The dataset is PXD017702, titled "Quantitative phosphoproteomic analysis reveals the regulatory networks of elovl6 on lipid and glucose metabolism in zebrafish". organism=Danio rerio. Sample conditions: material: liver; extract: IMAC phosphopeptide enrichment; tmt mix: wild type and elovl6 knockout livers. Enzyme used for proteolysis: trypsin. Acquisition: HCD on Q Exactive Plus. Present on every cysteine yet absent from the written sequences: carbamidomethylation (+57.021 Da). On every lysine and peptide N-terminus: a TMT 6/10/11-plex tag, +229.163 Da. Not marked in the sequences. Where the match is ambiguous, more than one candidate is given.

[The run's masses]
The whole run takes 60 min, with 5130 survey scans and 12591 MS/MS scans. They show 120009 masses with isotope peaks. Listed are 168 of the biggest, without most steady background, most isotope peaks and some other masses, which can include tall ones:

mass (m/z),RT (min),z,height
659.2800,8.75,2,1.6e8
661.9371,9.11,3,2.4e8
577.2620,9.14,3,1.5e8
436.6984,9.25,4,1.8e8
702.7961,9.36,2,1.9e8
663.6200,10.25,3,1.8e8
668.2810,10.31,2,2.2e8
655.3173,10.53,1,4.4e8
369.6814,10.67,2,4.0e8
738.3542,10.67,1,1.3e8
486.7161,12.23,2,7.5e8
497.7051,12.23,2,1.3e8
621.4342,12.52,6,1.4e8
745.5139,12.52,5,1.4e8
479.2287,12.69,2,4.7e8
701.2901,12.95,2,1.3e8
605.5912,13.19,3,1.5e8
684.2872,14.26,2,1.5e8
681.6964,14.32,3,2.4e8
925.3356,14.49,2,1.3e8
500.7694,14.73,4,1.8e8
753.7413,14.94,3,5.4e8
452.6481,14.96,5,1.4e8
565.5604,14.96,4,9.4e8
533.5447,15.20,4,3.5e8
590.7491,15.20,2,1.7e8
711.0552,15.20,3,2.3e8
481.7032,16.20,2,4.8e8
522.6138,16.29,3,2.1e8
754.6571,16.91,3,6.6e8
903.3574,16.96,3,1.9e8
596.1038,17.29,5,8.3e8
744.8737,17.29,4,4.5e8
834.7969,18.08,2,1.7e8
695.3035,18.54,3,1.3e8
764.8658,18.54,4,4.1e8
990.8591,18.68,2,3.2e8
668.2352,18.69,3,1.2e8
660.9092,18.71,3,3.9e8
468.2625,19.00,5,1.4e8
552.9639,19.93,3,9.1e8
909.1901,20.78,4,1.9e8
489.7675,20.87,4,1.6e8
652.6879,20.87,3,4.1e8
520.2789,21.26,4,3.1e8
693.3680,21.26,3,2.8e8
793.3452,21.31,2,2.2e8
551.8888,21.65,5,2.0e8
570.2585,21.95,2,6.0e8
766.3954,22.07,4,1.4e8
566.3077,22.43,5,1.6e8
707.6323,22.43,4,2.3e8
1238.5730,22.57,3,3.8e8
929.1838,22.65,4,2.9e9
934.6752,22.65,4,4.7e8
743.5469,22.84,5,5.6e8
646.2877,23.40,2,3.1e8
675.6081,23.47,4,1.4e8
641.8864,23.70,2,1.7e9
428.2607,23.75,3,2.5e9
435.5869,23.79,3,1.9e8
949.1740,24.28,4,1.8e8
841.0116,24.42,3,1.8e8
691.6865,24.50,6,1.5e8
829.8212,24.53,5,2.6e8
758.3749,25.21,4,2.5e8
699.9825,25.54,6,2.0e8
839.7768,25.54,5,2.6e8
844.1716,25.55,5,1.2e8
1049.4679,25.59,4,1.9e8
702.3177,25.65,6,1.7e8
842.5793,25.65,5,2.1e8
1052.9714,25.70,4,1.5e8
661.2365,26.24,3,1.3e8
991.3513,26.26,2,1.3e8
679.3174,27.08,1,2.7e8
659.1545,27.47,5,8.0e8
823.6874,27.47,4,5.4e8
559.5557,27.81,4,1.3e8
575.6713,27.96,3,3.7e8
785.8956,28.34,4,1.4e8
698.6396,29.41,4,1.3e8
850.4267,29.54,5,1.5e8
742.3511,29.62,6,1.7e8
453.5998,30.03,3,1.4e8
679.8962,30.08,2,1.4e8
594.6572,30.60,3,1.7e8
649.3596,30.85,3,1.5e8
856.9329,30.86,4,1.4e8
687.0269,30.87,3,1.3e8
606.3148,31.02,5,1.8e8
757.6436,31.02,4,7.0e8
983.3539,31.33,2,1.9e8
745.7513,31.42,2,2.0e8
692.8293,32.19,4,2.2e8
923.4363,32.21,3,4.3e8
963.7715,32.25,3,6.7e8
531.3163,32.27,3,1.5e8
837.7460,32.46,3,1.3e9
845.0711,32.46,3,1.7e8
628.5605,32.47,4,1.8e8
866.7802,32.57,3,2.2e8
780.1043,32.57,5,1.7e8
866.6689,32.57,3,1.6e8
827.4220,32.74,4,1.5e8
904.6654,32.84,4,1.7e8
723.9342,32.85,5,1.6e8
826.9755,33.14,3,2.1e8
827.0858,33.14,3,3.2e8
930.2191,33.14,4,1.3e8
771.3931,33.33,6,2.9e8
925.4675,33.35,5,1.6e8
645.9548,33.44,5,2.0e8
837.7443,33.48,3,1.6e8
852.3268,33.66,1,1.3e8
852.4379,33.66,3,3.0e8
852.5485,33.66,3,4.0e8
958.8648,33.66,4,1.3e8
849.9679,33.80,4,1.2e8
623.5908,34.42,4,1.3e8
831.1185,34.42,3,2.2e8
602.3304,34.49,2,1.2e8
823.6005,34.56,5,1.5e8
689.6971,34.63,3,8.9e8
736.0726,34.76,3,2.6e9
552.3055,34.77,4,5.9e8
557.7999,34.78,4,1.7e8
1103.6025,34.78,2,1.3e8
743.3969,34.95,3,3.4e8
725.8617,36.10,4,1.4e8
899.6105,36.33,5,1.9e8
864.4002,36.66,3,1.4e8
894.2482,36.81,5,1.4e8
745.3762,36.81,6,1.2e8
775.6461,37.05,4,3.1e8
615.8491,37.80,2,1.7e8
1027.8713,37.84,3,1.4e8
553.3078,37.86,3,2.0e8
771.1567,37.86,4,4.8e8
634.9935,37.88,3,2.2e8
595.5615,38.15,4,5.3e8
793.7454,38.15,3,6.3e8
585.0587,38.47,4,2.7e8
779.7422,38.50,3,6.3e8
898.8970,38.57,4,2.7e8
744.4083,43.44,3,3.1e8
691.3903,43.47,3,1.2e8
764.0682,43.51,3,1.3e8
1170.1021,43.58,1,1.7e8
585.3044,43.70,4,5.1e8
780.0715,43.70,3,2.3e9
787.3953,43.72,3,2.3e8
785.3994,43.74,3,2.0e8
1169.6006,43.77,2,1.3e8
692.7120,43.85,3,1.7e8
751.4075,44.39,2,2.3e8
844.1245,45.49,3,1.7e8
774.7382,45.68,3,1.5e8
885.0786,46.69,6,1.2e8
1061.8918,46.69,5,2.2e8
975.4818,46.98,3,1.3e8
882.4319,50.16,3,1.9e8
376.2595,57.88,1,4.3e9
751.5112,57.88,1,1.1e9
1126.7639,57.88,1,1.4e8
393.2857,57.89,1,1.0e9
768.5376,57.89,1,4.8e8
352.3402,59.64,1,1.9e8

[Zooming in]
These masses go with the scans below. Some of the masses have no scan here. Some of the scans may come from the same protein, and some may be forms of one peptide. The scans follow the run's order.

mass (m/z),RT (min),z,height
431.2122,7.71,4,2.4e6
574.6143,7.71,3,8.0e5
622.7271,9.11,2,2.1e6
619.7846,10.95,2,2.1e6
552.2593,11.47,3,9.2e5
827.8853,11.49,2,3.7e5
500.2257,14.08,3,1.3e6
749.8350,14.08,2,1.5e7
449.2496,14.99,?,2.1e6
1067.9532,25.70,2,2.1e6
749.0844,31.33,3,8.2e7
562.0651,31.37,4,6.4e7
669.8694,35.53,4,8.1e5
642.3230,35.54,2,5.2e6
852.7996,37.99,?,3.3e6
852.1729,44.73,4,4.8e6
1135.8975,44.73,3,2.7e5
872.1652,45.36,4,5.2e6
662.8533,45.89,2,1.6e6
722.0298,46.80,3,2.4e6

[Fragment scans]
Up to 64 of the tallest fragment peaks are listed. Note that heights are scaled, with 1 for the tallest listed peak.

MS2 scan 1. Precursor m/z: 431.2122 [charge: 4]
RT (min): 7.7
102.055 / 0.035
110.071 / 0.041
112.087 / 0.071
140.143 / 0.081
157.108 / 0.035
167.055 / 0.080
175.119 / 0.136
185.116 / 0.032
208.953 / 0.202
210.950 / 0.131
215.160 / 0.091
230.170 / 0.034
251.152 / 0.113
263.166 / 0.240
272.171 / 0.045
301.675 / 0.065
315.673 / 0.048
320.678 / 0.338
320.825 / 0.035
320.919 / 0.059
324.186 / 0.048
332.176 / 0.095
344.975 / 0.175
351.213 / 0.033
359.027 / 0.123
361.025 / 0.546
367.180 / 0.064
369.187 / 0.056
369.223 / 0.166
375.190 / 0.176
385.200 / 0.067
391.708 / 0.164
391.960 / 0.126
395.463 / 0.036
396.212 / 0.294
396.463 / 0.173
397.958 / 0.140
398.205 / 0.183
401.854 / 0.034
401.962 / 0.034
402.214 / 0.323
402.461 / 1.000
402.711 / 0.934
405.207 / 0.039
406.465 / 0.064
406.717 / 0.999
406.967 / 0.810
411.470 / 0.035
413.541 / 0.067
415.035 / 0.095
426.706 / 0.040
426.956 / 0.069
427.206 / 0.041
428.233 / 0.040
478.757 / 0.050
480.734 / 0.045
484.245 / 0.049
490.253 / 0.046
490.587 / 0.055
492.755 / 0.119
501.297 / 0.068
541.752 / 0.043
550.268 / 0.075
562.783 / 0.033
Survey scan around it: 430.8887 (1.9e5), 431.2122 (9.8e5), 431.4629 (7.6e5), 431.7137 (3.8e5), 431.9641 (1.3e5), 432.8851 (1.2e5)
Rank 1: RDES[Phospho]REDRPPR (very high)
Protein: Zinc finger CCCH domain-containing protein 13 isoform X1 (zc3h13, A0AC58J6R4)
Fragment matches: immonium E at 102.055 | immonium R-NH3 at 112.087 | y1-H2O at 157.108 | y1 at 175.119 | y3(2+) at 185.116 | cleaved tag at 230.170 | b2(2+) at 251.152 | y4(2+) at 263.166 | y2 at 272.171 | b3(2+) at 315.673 | y5(2+) at 320.678 | y3-H2O at 351.213 | internal DRP at 369.187 | y3 at 369.223 | y6(2+) at 385.200 | parent-H3PO4(4+) at 406.717 | parent-H3PO4(4+) 13C at 406.967 | parent-H2O(4+) at 426.706 | parent-NH3(4+) at 426.956 | parent-NH3(4+) 13C at 427.206 | b5-H3PO4(2+) at 428.233 | b6-H3PO4(2+) at 492.755 | b2 at 501.297 | b7-H3PO4(2+) at 550.268

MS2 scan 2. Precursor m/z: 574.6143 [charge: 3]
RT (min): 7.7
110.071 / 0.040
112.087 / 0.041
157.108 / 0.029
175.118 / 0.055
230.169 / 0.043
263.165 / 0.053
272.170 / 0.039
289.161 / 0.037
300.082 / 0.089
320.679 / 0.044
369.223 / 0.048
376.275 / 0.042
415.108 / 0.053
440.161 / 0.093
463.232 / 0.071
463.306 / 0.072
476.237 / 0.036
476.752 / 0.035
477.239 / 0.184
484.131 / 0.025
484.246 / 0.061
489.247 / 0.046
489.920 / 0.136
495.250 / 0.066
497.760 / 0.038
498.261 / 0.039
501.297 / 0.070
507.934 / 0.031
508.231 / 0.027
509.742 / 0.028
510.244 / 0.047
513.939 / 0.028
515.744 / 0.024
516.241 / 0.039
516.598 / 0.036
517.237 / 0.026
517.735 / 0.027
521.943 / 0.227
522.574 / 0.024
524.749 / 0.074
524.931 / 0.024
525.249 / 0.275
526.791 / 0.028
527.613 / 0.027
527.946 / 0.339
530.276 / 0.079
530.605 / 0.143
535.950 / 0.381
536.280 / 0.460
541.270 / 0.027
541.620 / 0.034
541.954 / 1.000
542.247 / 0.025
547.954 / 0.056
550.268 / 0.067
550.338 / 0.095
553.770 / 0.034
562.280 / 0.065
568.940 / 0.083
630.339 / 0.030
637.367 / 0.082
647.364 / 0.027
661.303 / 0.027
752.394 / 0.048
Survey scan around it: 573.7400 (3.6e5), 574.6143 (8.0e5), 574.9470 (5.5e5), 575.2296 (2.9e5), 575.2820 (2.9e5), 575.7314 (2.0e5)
Same neutral mass as scan 1, in a different charge state and at about the same time. Recurring here: scan 1's b2, y1, y2, y3, y4(2+) and y5(2+).
Rank 1: RDES[Phospho]REDRPPR (very high)
Protein: Zinc finger CCCH domain-containing protein 13 isoform X1 (zc3h13, A0AC58J6R4)
Fragment matches: immonium R-NH3 at 112.087 | y1-H2O at 157.108 | y1 at 175.118 | cleaved tag at 230.169 | y4(2+) at 263.165 | y2 at 272.170 | y5(2+) at 320.679 | y3 at 369.223 | y8-H3PO4(2+) at 497.760 | y8-H3PO4(2+) 13C at 498.261 | b2 at 501.297 | parent-H3PO4(3+) at 541.954 | b7-H3PO4(2+) at 550.268 | y9-H3PO4(2+) at 562.280 | parent-NH3(3+) at 568.940 | b3 at 630.339

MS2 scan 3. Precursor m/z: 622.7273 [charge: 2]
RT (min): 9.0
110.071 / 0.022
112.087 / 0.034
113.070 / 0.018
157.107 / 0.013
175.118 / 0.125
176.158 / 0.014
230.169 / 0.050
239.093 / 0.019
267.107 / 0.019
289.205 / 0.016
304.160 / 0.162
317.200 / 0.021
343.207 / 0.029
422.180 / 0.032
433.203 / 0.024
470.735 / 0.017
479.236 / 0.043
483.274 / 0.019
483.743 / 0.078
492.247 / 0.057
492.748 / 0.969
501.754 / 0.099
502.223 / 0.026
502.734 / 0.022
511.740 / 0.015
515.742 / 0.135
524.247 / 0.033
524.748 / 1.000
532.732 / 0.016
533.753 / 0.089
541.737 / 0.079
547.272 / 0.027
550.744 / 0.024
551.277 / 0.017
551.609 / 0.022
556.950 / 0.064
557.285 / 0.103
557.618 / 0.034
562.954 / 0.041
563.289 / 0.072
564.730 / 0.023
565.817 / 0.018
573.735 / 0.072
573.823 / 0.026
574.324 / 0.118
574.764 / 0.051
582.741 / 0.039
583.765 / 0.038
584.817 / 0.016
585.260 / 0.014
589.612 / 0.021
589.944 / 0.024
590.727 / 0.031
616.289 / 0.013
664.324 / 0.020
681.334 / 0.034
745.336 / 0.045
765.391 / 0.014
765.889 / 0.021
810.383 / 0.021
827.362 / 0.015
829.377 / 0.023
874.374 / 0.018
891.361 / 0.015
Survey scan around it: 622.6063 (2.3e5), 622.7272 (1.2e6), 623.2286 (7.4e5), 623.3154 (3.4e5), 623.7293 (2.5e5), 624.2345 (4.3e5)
Rank 1: SM[Oxidation]T[Phospho]S[Phospho]EER (low) / S[Phospho]M[Oxidation]TS[Phospho]EER (very low)
Same sequence; the site is what is uncertain.
Protein: Zinc finger CCCH domain-containing protein 13 isoform X1 (zc3h13, A0AC58J6R4), if the peptide is right
Fragment matches under the best match: immonium R-NH3 at 112.087 | y1-H2O at 157.107 | y1 at 175.118 | cleaved tag at 230.169 | a1 at 289.205 | y2 at 304.160 | b1 at 317.200 | y3 at 433.203 | y4-H3PO4 at 502.223 | b3-H3PO4 at 547.272 | parent-H3PO4(2+) at 573.735 | parent-CH4SO(2+) at 590.727

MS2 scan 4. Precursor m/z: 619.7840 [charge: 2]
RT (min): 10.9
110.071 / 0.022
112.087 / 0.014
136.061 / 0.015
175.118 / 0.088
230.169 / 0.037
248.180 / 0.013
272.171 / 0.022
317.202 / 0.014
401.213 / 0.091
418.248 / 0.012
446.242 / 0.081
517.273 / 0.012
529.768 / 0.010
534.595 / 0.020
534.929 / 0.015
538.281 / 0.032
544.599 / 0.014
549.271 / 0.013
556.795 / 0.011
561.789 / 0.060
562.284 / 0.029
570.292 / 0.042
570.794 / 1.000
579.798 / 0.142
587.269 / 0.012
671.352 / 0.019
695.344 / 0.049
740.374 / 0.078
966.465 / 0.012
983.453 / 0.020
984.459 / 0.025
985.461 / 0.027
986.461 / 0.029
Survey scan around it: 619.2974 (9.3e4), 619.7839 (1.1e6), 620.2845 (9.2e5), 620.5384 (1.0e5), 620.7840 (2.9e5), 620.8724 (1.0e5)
Rank 1: SEPQS[Phospho]PER (very high)
Protein: SH3 and PX domain-containing protein 2A (sh3pxd2a, Q1LYG0)
Fragment matches: immonium R-NH3 at 112.087 | y1 at 175.118 | cleaved tag at 230.169 | b1 at 317.202 | y3 at 401.213 | a2 at 418.248 | b2 at 446.242 | parent-H3PO4(2+) at 570.794 | b4 at 671.352 | y6-H3PO4 at 695.344 | b5-H3PO4 at 740.374 | b7-H3PO4 at 966.465

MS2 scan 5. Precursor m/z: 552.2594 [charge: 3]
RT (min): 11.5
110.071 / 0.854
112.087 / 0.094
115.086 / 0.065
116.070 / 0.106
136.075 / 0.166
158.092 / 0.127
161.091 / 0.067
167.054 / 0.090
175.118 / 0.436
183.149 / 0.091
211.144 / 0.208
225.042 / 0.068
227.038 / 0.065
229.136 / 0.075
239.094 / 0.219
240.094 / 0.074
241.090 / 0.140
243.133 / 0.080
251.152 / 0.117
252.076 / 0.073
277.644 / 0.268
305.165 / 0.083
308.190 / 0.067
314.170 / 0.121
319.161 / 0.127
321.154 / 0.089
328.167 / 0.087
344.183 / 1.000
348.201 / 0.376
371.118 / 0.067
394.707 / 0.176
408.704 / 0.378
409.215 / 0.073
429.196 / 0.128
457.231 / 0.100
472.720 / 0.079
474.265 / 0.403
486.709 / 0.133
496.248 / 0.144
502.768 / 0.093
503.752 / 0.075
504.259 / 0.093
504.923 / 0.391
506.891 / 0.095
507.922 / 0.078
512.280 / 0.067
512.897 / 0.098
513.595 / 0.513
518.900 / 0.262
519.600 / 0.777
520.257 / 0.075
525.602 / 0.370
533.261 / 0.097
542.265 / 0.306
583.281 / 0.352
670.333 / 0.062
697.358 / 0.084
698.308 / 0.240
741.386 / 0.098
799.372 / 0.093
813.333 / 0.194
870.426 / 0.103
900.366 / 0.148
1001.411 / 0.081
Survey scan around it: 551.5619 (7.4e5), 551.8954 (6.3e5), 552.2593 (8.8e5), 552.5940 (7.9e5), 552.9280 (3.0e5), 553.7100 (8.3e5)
Rank 1: RDADEPTS[Phospho]PTTR (high) / RDADEPT[Phospho]SPTTR (very low)
Same sequence; the site is what is uncertain.
Protein: Zinc finger CCCH domain-containing protein 13 isoform X1 (zc3h13, A0AC58J6R4)
Fragment matches under the best match: immonium R-NH3 at 112.087 | y1-NH3 at 158.092 | y1 at 175.118 | b2(2+) at 251.152 | b4(2+) at 344.183 | b5(2+) at 408.704 | b6(2+) at 457.231 | y4 at 474.265 | parent-H3PO4(3+) at 519.600 | b8-H3PO4(2+) at 542.265 | b4-NH3 at 670.333 | y7-H3PO4 at 741.386 | b5-NH3 at 799.372 | y8-H3PO4 at 870.426

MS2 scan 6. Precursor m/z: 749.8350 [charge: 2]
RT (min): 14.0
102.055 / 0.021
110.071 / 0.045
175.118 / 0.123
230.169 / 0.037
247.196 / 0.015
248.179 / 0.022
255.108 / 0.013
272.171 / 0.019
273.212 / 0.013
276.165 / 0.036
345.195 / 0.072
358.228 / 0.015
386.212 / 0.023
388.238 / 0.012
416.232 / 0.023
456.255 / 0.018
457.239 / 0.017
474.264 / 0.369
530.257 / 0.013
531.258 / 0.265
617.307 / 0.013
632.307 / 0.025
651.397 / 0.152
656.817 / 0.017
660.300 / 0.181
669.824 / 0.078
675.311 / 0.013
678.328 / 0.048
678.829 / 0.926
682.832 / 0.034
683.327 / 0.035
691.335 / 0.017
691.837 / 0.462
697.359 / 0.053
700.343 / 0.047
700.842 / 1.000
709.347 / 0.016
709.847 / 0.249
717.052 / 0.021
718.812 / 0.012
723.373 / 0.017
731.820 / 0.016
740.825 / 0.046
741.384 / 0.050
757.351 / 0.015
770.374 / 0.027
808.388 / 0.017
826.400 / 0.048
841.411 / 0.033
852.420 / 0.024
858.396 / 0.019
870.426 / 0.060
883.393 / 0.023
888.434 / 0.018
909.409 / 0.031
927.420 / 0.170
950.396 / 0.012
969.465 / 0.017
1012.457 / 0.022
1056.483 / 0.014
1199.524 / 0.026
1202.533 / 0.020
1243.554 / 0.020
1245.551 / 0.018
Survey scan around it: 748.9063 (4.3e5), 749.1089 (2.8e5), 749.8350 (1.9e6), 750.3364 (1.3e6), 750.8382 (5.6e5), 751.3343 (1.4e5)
Rank 1: DADEPTS[Phospho]PTTR (very high)
Protein: Zinc finger CCCH domain-containing protein 13 isoform X1 (zc3h13, A0AC58J6R4)
Fragment matches: immonium E at 102.055 | y1 at 175.118 | cleaved tag at 230.169 | y2 at 276.165 | b1 at 345.195 | a2 at 388.238 | b2 at 416.232 | y4-H2O at 456.255 | y4-NH3 at 457.239 | y4 at 474.264 | b3 at 531.258 | a4 at 632.307 | b4 at 660.300 | parent-H3PO4(2+) at 700.842 | parent-H2O(2+) at 740.825 | y7-H3PO4 at 741.384 | b5 at 757.351 | b6 at 858.396 | y8-H3PO4 at 870.426 | b7-H3PO4 at 927.420 | y8-H2O at 950.396 | y10-H3PO4 at 1056.483

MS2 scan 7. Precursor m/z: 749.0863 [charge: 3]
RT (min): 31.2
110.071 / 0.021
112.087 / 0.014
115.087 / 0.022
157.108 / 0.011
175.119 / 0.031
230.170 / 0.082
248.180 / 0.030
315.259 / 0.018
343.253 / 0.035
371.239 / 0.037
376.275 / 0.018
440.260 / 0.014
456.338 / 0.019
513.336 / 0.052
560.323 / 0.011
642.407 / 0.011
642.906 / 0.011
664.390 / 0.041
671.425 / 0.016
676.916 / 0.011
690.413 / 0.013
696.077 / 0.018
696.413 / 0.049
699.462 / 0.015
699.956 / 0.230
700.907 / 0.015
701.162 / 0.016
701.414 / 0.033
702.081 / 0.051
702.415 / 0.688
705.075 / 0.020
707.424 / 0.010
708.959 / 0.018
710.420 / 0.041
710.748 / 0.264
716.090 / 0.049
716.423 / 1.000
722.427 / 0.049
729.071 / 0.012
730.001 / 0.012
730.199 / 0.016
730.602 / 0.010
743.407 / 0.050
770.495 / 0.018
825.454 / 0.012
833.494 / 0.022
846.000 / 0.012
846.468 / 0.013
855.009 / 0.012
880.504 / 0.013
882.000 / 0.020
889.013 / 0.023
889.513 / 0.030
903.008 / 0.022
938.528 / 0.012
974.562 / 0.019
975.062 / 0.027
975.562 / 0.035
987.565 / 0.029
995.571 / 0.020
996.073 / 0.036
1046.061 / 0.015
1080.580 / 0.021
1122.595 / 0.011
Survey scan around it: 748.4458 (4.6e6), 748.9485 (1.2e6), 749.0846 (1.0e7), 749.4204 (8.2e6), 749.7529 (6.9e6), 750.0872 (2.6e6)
Rank 1: LLSQVVRPQETARS[Phospho]PVR (high)
Protein: Zinc finger CCCH domain-containing protein 13 isoform X1 (zc3h13, A0AC58J6R4)
Fragment matches: immonium R-NH3 at 112.087 | y1-H2O at 157.108 | y1 at 175.119 | cleaved tag at 230.170 | a1 at 315.259 | b1 at 343.253 | y3 at 371.239 | y4-H3PO4 at 440.260 | b2 at 456.338 | b7(2+) at 513.336 | b4 at 671.425 | b10(2+) at 690.413 | parent-H3PO4(3+) at 716.423 | parent-NH3(3+) at 743.407 | b5 at 770.495 | y15-H3PO4(2+) at 846.468 | b14-H3PO4(2+) at 889.013 | b14-H3PO4(2+) 13C at 889.513 | y16-H3PO4(2+) at 903.008 | y10-H3PO4 at 1122.595

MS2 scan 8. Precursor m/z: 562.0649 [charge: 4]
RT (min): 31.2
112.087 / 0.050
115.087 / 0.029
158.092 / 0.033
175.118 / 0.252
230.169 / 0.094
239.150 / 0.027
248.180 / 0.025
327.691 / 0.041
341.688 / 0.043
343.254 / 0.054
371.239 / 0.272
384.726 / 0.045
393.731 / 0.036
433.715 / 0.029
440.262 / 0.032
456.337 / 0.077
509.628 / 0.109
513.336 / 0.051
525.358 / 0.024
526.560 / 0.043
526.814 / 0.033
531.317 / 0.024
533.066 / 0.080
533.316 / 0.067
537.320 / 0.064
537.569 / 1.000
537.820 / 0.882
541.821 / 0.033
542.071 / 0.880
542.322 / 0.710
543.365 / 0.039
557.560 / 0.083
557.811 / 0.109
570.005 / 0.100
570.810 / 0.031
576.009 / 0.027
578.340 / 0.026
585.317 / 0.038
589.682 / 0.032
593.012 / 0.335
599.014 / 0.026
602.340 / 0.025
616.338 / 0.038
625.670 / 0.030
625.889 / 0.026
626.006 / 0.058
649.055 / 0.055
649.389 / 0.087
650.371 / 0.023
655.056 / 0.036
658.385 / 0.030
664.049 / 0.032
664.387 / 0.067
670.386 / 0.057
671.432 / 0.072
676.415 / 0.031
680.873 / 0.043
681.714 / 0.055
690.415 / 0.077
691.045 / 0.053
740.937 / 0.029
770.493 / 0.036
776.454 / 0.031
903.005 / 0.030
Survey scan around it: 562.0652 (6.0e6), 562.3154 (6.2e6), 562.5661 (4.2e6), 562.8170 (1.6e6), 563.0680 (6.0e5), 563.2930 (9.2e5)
Same neutral mass as scan 7, in a different charge state and at about the same time. Shared peaks include scan 7's b1, b2, b4, b5, b7(2+), b10(2+), y1 and y3.
Rank 1: LLSQVVRPQETARS[Phospho]PVR (very high)
Protein: Zinc finger CCCH domain-containing protein 13 isoform X1 (zc3h13, A0AC58J6R4)
Fragment matches: immonium R-NH3 at 112.087 | y1-NH3 at 158.092 | y1 at 175.118 | cleaved tag at 230.169 | b1 at 343.254 | y3 at 371.239 | y7-H3PO4(2+) at 384.726 | y7(2+) at 433.715 | y4-H3PO4 at 440.262 | b2 at 456.337 | b7(2+) at 513.336 | b3-H2O at 525.358 | parent-H3PO4(4+) at 537.569 | parent-H3PO4(4+) 13C at 537.820 | b3 at 543.365 | parent-H2O(4+) at 557.560 | parent-NH3(4+) at 557.811 | b13(3+) at 570.005 | b14(3+) at 625.670 | b9(2+) at 625.889 | b14(3+) 13C at 626.006 | b4 at 671.432 | b10(2+) at 690.415 | b16(3+) at 691.045 | b11(2+) at 740.937 | b5 at 770.493 | b12(2+) at 776.454 | y16-H3PO4(2+) at 903.005

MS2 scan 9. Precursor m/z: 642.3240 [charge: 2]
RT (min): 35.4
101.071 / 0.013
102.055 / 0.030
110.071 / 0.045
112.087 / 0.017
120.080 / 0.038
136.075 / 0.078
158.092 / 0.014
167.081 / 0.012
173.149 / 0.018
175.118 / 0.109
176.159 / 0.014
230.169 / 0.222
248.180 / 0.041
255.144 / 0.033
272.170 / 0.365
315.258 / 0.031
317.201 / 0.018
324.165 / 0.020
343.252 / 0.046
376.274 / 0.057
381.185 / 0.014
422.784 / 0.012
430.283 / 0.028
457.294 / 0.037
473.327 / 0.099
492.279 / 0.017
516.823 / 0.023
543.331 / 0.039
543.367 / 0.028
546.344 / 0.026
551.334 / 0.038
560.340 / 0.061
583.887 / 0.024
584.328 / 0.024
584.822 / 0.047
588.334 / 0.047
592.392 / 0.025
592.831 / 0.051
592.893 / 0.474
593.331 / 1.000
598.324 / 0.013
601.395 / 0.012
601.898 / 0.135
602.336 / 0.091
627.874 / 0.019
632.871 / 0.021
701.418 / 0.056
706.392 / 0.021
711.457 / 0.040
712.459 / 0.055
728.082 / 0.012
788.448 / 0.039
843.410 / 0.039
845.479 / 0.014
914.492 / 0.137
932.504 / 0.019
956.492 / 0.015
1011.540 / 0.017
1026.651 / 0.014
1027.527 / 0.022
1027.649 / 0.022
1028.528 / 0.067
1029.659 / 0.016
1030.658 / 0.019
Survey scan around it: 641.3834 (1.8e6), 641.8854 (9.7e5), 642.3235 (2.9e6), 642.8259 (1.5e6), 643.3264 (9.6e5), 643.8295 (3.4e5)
Rank 1: LNMLSGS[Phospho]PR (very high)
Protein: Ankyrin repeat and LEM domain-containing protein 2 isoform X1 (LOC569920, A0AC58GL06)
Fragment matches: immonium R-NH3 at 112.087 | y1-NH3 at 158.092 | y1 at 175.118 | cleaved tag at 230.169 | y2-NH3 at 255.144 | y2 at 272.170 | a1 at 315.258 | b1 at 343.252 | b2 at 457.294 | a3 at 560.340 | b3 at 588.334 | parent-H3PO4(2+) at 593.331 | y6-H3PO4 at 598.324 | b4 at 701.418 | b5 at 788.448 | y8-H3PO4 at 843.410 | b7-H3PO4 at 914.492 | b8-H3PO4 at 1011.540

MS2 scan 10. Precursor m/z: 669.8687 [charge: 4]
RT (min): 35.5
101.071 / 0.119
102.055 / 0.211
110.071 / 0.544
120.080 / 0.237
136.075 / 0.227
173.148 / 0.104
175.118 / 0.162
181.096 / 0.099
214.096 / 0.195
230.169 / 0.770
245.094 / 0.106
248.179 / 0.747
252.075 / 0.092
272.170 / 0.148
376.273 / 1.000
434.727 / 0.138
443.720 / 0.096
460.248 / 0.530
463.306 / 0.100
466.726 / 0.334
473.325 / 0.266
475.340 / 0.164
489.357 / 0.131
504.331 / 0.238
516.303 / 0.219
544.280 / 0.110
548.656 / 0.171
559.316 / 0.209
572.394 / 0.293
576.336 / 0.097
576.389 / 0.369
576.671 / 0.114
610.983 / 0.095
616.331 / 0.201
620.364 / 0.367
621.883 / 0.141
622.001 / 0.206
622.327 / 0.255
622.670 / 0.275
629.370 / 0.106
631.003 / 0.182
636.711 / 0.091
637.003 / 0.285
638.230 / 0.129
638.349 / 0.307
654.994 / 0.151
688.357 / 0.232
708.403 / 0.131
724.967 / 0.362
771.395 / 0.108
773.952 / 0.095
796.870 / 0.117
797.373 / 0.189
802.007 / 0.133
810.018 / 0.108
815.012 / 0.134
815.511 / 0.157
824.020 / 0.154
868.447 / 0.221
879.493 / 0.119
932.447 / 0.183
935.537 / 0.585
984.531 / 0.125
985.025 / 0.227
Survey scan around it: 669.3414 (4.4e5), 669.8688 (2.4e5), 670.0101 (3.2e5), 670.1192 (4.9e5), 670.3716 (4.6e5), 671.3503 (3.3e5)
Rank 1: S[Phospho]LKRPALLEPTPM[Oxidation]EVPTSR (moderate)
Protein: Cell adhesion molecule DSCAM (dscama, A0AB32U2G5), if the peptide is right
Fragment matches: immonium E at 102.055 | y1 at 175.118 | cleaved tag at 230.169 | y8-CH4SO(2+) at 434.727 | y4 at 460.248 | y8(2+) at 466.726 | b9(3+) at 516.303 | b10(3+) at 548.656 | y5 at 559.316 | y6 at 688.357 | b9-H3PO4(2+) at 724.967 | y7-CH4SO at 771.395 | b9(2+) at 773.952 | b11-H3PO4(2+) at 824.020 | y8-CH4SO at 868.447 | y8 at 932.447

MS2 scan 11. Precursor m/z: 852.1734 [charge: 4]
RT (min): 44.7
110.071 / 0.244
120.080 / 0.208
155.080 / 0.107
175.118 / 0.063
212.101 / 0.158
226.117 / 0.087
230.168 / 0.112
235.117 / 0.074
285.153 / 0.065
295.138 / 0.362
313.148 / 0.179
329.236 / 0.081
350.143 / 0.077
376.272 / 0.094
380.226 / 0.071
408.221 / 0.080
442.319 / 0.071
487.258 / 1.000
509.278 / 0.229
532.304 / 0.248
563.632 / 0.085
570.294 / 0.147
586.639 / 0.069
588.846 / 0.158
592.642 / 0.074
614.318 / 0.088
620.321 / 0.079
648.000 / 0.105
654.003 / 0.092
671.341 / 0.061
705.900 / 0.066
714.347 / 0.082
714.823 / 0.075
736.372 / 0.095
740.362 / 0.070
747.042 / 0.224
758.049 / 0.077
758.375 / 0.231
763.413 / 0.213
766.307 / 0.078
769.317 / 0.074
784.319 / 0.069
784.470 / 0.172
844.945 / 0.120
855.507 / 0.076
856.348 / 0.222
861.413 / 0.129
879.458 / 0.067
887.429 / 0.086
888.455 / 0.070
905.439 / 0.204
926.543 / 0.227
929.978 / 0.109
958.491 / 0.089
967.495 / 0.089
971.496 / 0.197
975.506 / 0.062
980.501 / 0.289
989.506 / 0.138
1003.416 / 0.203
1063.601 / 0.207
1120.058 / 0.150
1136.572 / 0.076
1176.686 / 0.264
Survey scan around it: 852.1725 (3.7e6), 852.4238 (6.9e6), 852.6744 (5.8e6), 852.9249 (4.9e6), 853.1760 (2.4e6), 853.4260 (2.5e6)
Rank 1: VILNDAAHLPHDYSTTPGGTLFSTT[Phospho]PGGTR (very high)
Protein: Eukaryotic translation initiation factor 4E-binding protein 1 (eif4ebp1, Q6PFS8)
Fragment matches: immonium H at 110.071 | immonium F at 120.080 | internal PG at 155.080 | y1 at 175.118 | internal PGG at 212.101 | cleaved tag at 230.168 | internal PH at 235.117 | internal TPGG at 313.148 | b1 at 329.236 | internal PHD at 350.143 | b2 at 442.319 | y5 at 487.258 | b12(3+) at 509.278 | b8(2+) at 532.304 | b13(3+) at 563.632 | y6-H3PO4 at 570.294 | b9(2+) at 588.846 | b14(3+) at 592.642 | y7-H3PO4 at 671.341 | b11(2+) at 705.900 | y14(2+) at 714.823 | y8-H3PO4 at 758.375 | b12(2+) at 763.413 | y7 at 769.317 | b5 at 784.470 | b13(2+) at 844.945 | b6 at 855.507 | y8 at 856.348 | b14-H2O(2+) at 879.458 | b14(2+) at 888.455 | y9-H3PO4 at 905.439 | b7 at 926.543 | b15-H2O(2+) at 929.978 | b16-H2O(2+) at 980.501 | b16(2+) at 989.506 | y9 at 1003.416 | b8 at 1063.601 | b20-H2O(2+) at 1136.572 | b9 at 1176.686

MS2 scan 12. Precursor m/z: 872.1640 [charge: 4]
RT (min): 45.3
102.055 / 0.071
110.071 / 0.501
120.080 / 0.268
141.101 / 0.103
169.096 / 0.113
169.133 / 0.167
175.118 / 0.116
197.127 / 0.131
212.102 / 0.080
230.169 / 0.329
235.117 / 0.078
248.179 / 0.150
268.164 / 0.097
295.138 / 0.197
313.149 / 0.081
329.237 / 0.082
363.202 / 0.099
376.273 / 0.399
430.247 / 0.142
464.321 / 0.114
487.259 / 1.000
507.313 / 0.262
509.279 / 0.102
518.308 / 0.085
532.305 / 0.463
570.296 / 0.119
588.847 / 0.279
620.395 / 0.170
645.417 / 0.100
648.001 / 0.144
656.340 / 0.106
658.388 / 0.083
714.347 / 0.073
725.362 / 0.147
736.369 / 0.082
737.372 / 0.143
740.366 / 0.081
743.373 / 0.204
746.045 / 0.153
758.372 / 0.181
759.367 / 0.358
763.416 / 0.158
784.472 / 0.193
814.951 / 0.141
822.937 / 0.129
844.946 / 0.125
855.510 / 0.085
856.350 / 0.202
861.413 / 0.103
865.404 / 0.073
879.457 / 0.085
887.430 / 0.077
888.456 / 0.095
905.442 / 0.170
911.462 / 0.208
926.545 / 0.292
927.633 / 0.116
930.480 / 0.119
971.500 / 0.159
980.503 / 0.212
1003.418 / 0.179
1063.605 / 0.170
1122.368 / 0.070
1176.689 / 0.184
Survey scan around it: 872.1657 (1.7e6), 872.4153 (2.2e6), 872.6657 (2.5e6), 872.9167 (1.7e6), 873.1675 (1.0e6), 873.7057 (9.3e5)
Compared with scan 11, the neutral mass is about 79.96 Da heavier. Recurring here: scan 11's b12(2+), b12(3+), b13(2+), b14(2+), y1, y5, y8 and y9.
Rank 1: VILNDAAHLPHDYSTT[Phospho]PGGTLFSTT[Phospho]PGGTR (low) / VILNDAAHLPHDYS[Phospho]TTPGGTLFSTT[Phospho]PGGTR (very low) / VILNDAAHLPHDYST[Phospho]TPGGTLFSTT[Phospho]PGGTR (very low)
Same sequence; the site is what is uncertain.
Protein: Eukaryotic translation initiation factor 4E-binding protein 1 (eif4ebp1, Q6PFS8)
Fragment matches under the best match: immonium H at 110.071 | immonium F at 120.080 | y1 at 175.118 | internal PGG at 212.102 | cleaved tag at 230.169 | internal PH at 235.117 | internal PGGT at 313.149 | b1 at 329.237 | y5 at 487.259 | b12(3+) at 509.279 | b8(2+) at 532.305 | y6-H3PO4 at 570.296 | b9(2+) at 588.847 | y8-H3PO4 at 758.372 | b12(2+) at 763.416 | b5 at 784.472 | b13(2+) at 844.946 | b6 at 855.510 | y8 at 856.350 | b14-H2O(2+) at 879.457 | b14(2+) at 888.456 | y9-H3PO4 at 905.442 | b7 at 926.545 | b15-NH3(2+) at 930.480 | b16-H3PO4(2+) at 980.503 | y9 at 1003.418 | b8 at 1063.605 | b9 at 1176.689

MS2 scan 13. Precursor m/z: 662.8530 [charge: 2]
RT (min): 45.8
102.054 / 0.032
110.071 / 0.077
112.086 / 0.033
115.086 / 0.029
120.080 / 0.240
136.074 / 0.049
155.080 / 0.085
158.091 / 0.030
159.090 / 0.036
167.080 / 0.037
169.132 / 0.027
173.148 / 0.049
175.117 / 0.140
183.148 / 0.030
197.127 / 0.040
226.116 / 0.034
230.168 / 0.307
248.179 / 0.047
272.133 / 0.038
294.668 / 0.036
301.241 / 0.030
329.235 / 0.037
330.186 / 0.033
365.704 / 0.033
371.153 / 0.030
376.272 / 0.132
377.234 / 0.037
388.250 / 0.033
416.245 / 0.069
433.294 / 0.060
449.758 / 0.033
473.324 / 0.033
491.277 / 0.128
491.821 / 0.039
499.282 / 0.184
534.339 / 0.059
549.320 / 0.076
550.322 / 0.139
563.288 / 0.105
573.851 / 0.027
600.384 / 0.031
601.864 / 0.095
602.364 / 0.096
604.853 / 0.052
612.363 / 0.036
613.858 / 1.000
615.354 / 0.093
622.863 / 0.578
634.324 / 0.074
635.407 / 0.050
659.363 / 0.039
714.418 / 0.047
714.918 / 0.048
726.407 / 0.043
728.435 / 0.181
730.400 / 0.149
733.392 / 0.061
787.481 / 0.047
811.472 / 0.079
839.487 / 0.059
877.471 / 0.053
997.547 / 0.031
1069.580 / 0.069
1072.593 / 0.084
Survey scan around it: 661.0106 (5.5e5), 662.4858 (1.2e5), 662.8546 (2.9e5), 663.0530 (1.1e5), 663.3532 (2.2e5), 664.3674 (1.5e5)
Rank 1: WT[Phospho]LGGIVNR (very high)
Protein: SH3 and PX domain-containing protein 2A (sh3pxd2a, Q1LYG0)
Fragment matches: immonium R-NH3 at 112.086 | y1-NH3 at 158.091 | immonium W at 159.090 | y1 at 175.117 | cleaved tag at 230.168 | y2-NH3 at 272.133 | a1 at 388.250 | b1 at 416.245 | b2-H3PO4 at 499.282 | b3-H3PO4 at 612.363 | parent-H3PO4(2+) at 613.858 | y6 at 615.354 | b5-H3PO4 at 726.407 | y7 at 728.435 | y8-H3PO4 at 811.472 | b6-H3PO4 at 839.487

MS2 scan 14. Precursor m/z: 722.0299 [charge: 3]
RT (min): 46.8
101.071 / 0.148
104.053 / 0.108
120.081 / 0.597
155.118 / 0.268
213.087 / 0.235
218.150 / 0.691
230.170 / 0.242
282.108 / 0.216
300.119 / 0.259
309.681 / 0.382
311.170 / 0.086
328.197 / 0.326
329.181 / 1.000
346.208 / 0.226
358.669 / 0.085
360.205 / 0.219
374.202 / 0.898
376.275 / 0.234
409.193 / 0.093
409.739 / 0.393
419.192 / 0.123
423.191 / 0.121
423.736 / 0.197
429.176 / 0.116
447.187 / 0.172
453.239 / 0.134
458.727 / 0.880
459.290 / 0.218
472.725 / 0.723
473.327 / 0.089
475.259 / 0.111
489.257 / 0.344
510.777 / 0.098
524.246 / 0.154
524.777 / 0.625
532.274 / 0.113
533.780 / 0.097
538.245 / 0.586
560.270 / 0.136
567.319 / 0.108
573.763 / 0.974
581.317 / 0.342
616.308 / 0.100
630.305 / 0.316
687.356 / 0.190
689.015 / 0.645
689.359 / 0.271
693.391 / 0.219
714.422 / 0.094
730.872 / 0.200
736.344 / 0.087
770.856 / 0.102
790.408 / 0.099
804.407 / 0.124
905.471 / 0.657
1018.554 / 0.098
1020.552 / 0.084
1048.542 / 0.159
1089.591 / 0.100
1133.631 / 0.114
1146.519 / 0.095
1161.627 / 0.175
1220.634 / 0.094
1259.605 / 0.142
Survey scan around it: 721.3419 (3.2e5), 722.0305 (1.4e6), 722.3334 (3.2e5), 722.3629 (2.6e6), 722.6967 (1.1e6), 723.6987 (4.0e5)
Rank 1: unidentified

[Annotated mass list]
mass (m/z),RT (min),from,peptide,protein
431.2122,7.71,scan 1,RDES[Phospho]REDRPPR,zc3h13
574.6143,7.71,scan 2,RDES[Phospho]REDRPPR,zc3h13
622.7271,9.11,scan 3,SM[Oxidation]T[Phospho]S[Phospho]EER (uncertain),"zc3h13, if the peptide is right"
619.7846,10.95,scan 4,SEPQS[Phospho]PER,sh3pxd2a
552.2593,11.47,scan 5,RDADEPTS[Phospho]PTTR (site uncertain),zc3h13
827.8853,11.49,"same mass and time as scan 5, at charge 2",RDADEPTS[Phospho]PTTR (site uncertain),zc3h13
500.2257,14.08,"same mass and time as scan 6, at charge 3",DADEPTS[Phospho]PTTR,zc3h13
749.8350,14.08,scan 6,DADEPTS[Phospho]PTTR,zc3h13
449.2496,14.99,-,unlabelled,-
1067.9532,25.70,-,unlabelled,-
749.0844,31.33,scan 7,LLSQVVRPQETARS[Phospho]PVR,zc3h13
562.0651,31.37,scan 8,LLSQVVRPQETARS[Phospho]PVR,zc3h13
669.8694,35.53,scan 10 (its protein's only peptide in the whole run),S[Phospho]LKRPALLEPTPM[Oxidation]EVPTSR (uncertain),"dscama, if the peptide is right (rests on one peptide)"
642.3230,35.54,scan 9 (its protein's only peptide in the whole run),LNMLSGS[Phospho]PR,Ankyrin repeat and LEM domain-containing protein 2 isoform X1 (A0AC58GL06) (rests on one peptide)
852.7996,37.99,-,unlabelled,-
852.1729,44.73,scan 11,VILNDAAHLPHDYSTTPGGTLFSTT[Phospho]PGGTR,eif4ebp1
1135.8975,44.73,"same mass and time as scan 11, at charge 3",VILNDAAHLPHDYSTTPGGTLFSTT[Phospho]PGGTR,eif4ebp1
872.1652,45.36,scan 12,VILNDAAHLPHDYSTT[Phospho]PGGTLFSTT[Phospho]PGGTR (site uncertain),eif4ebp1
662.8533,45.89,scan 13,WT[Phospho]LGGIVNR,sh3pxd2a
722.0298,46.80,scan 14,unlabelled,-

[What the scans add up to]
- Scans 1, 2, 5, 6, 7 and 8: 4 peptides of Zinc finger CCCH domain-containing protein 13 isoform X1 (zc3h13, A0AC58J6R4). These scans cover residues 110-121, 881-891 and 942-958 of its 1760 residues. Scan 3 may belong here too.
- Scans 4 and 13: 2 peptides of SH3 and PX domain-containing protein 2A (sh3pxd2a, Q1LYG0). These scans cover residues 238-246 and 741-748 of its 1119 residues.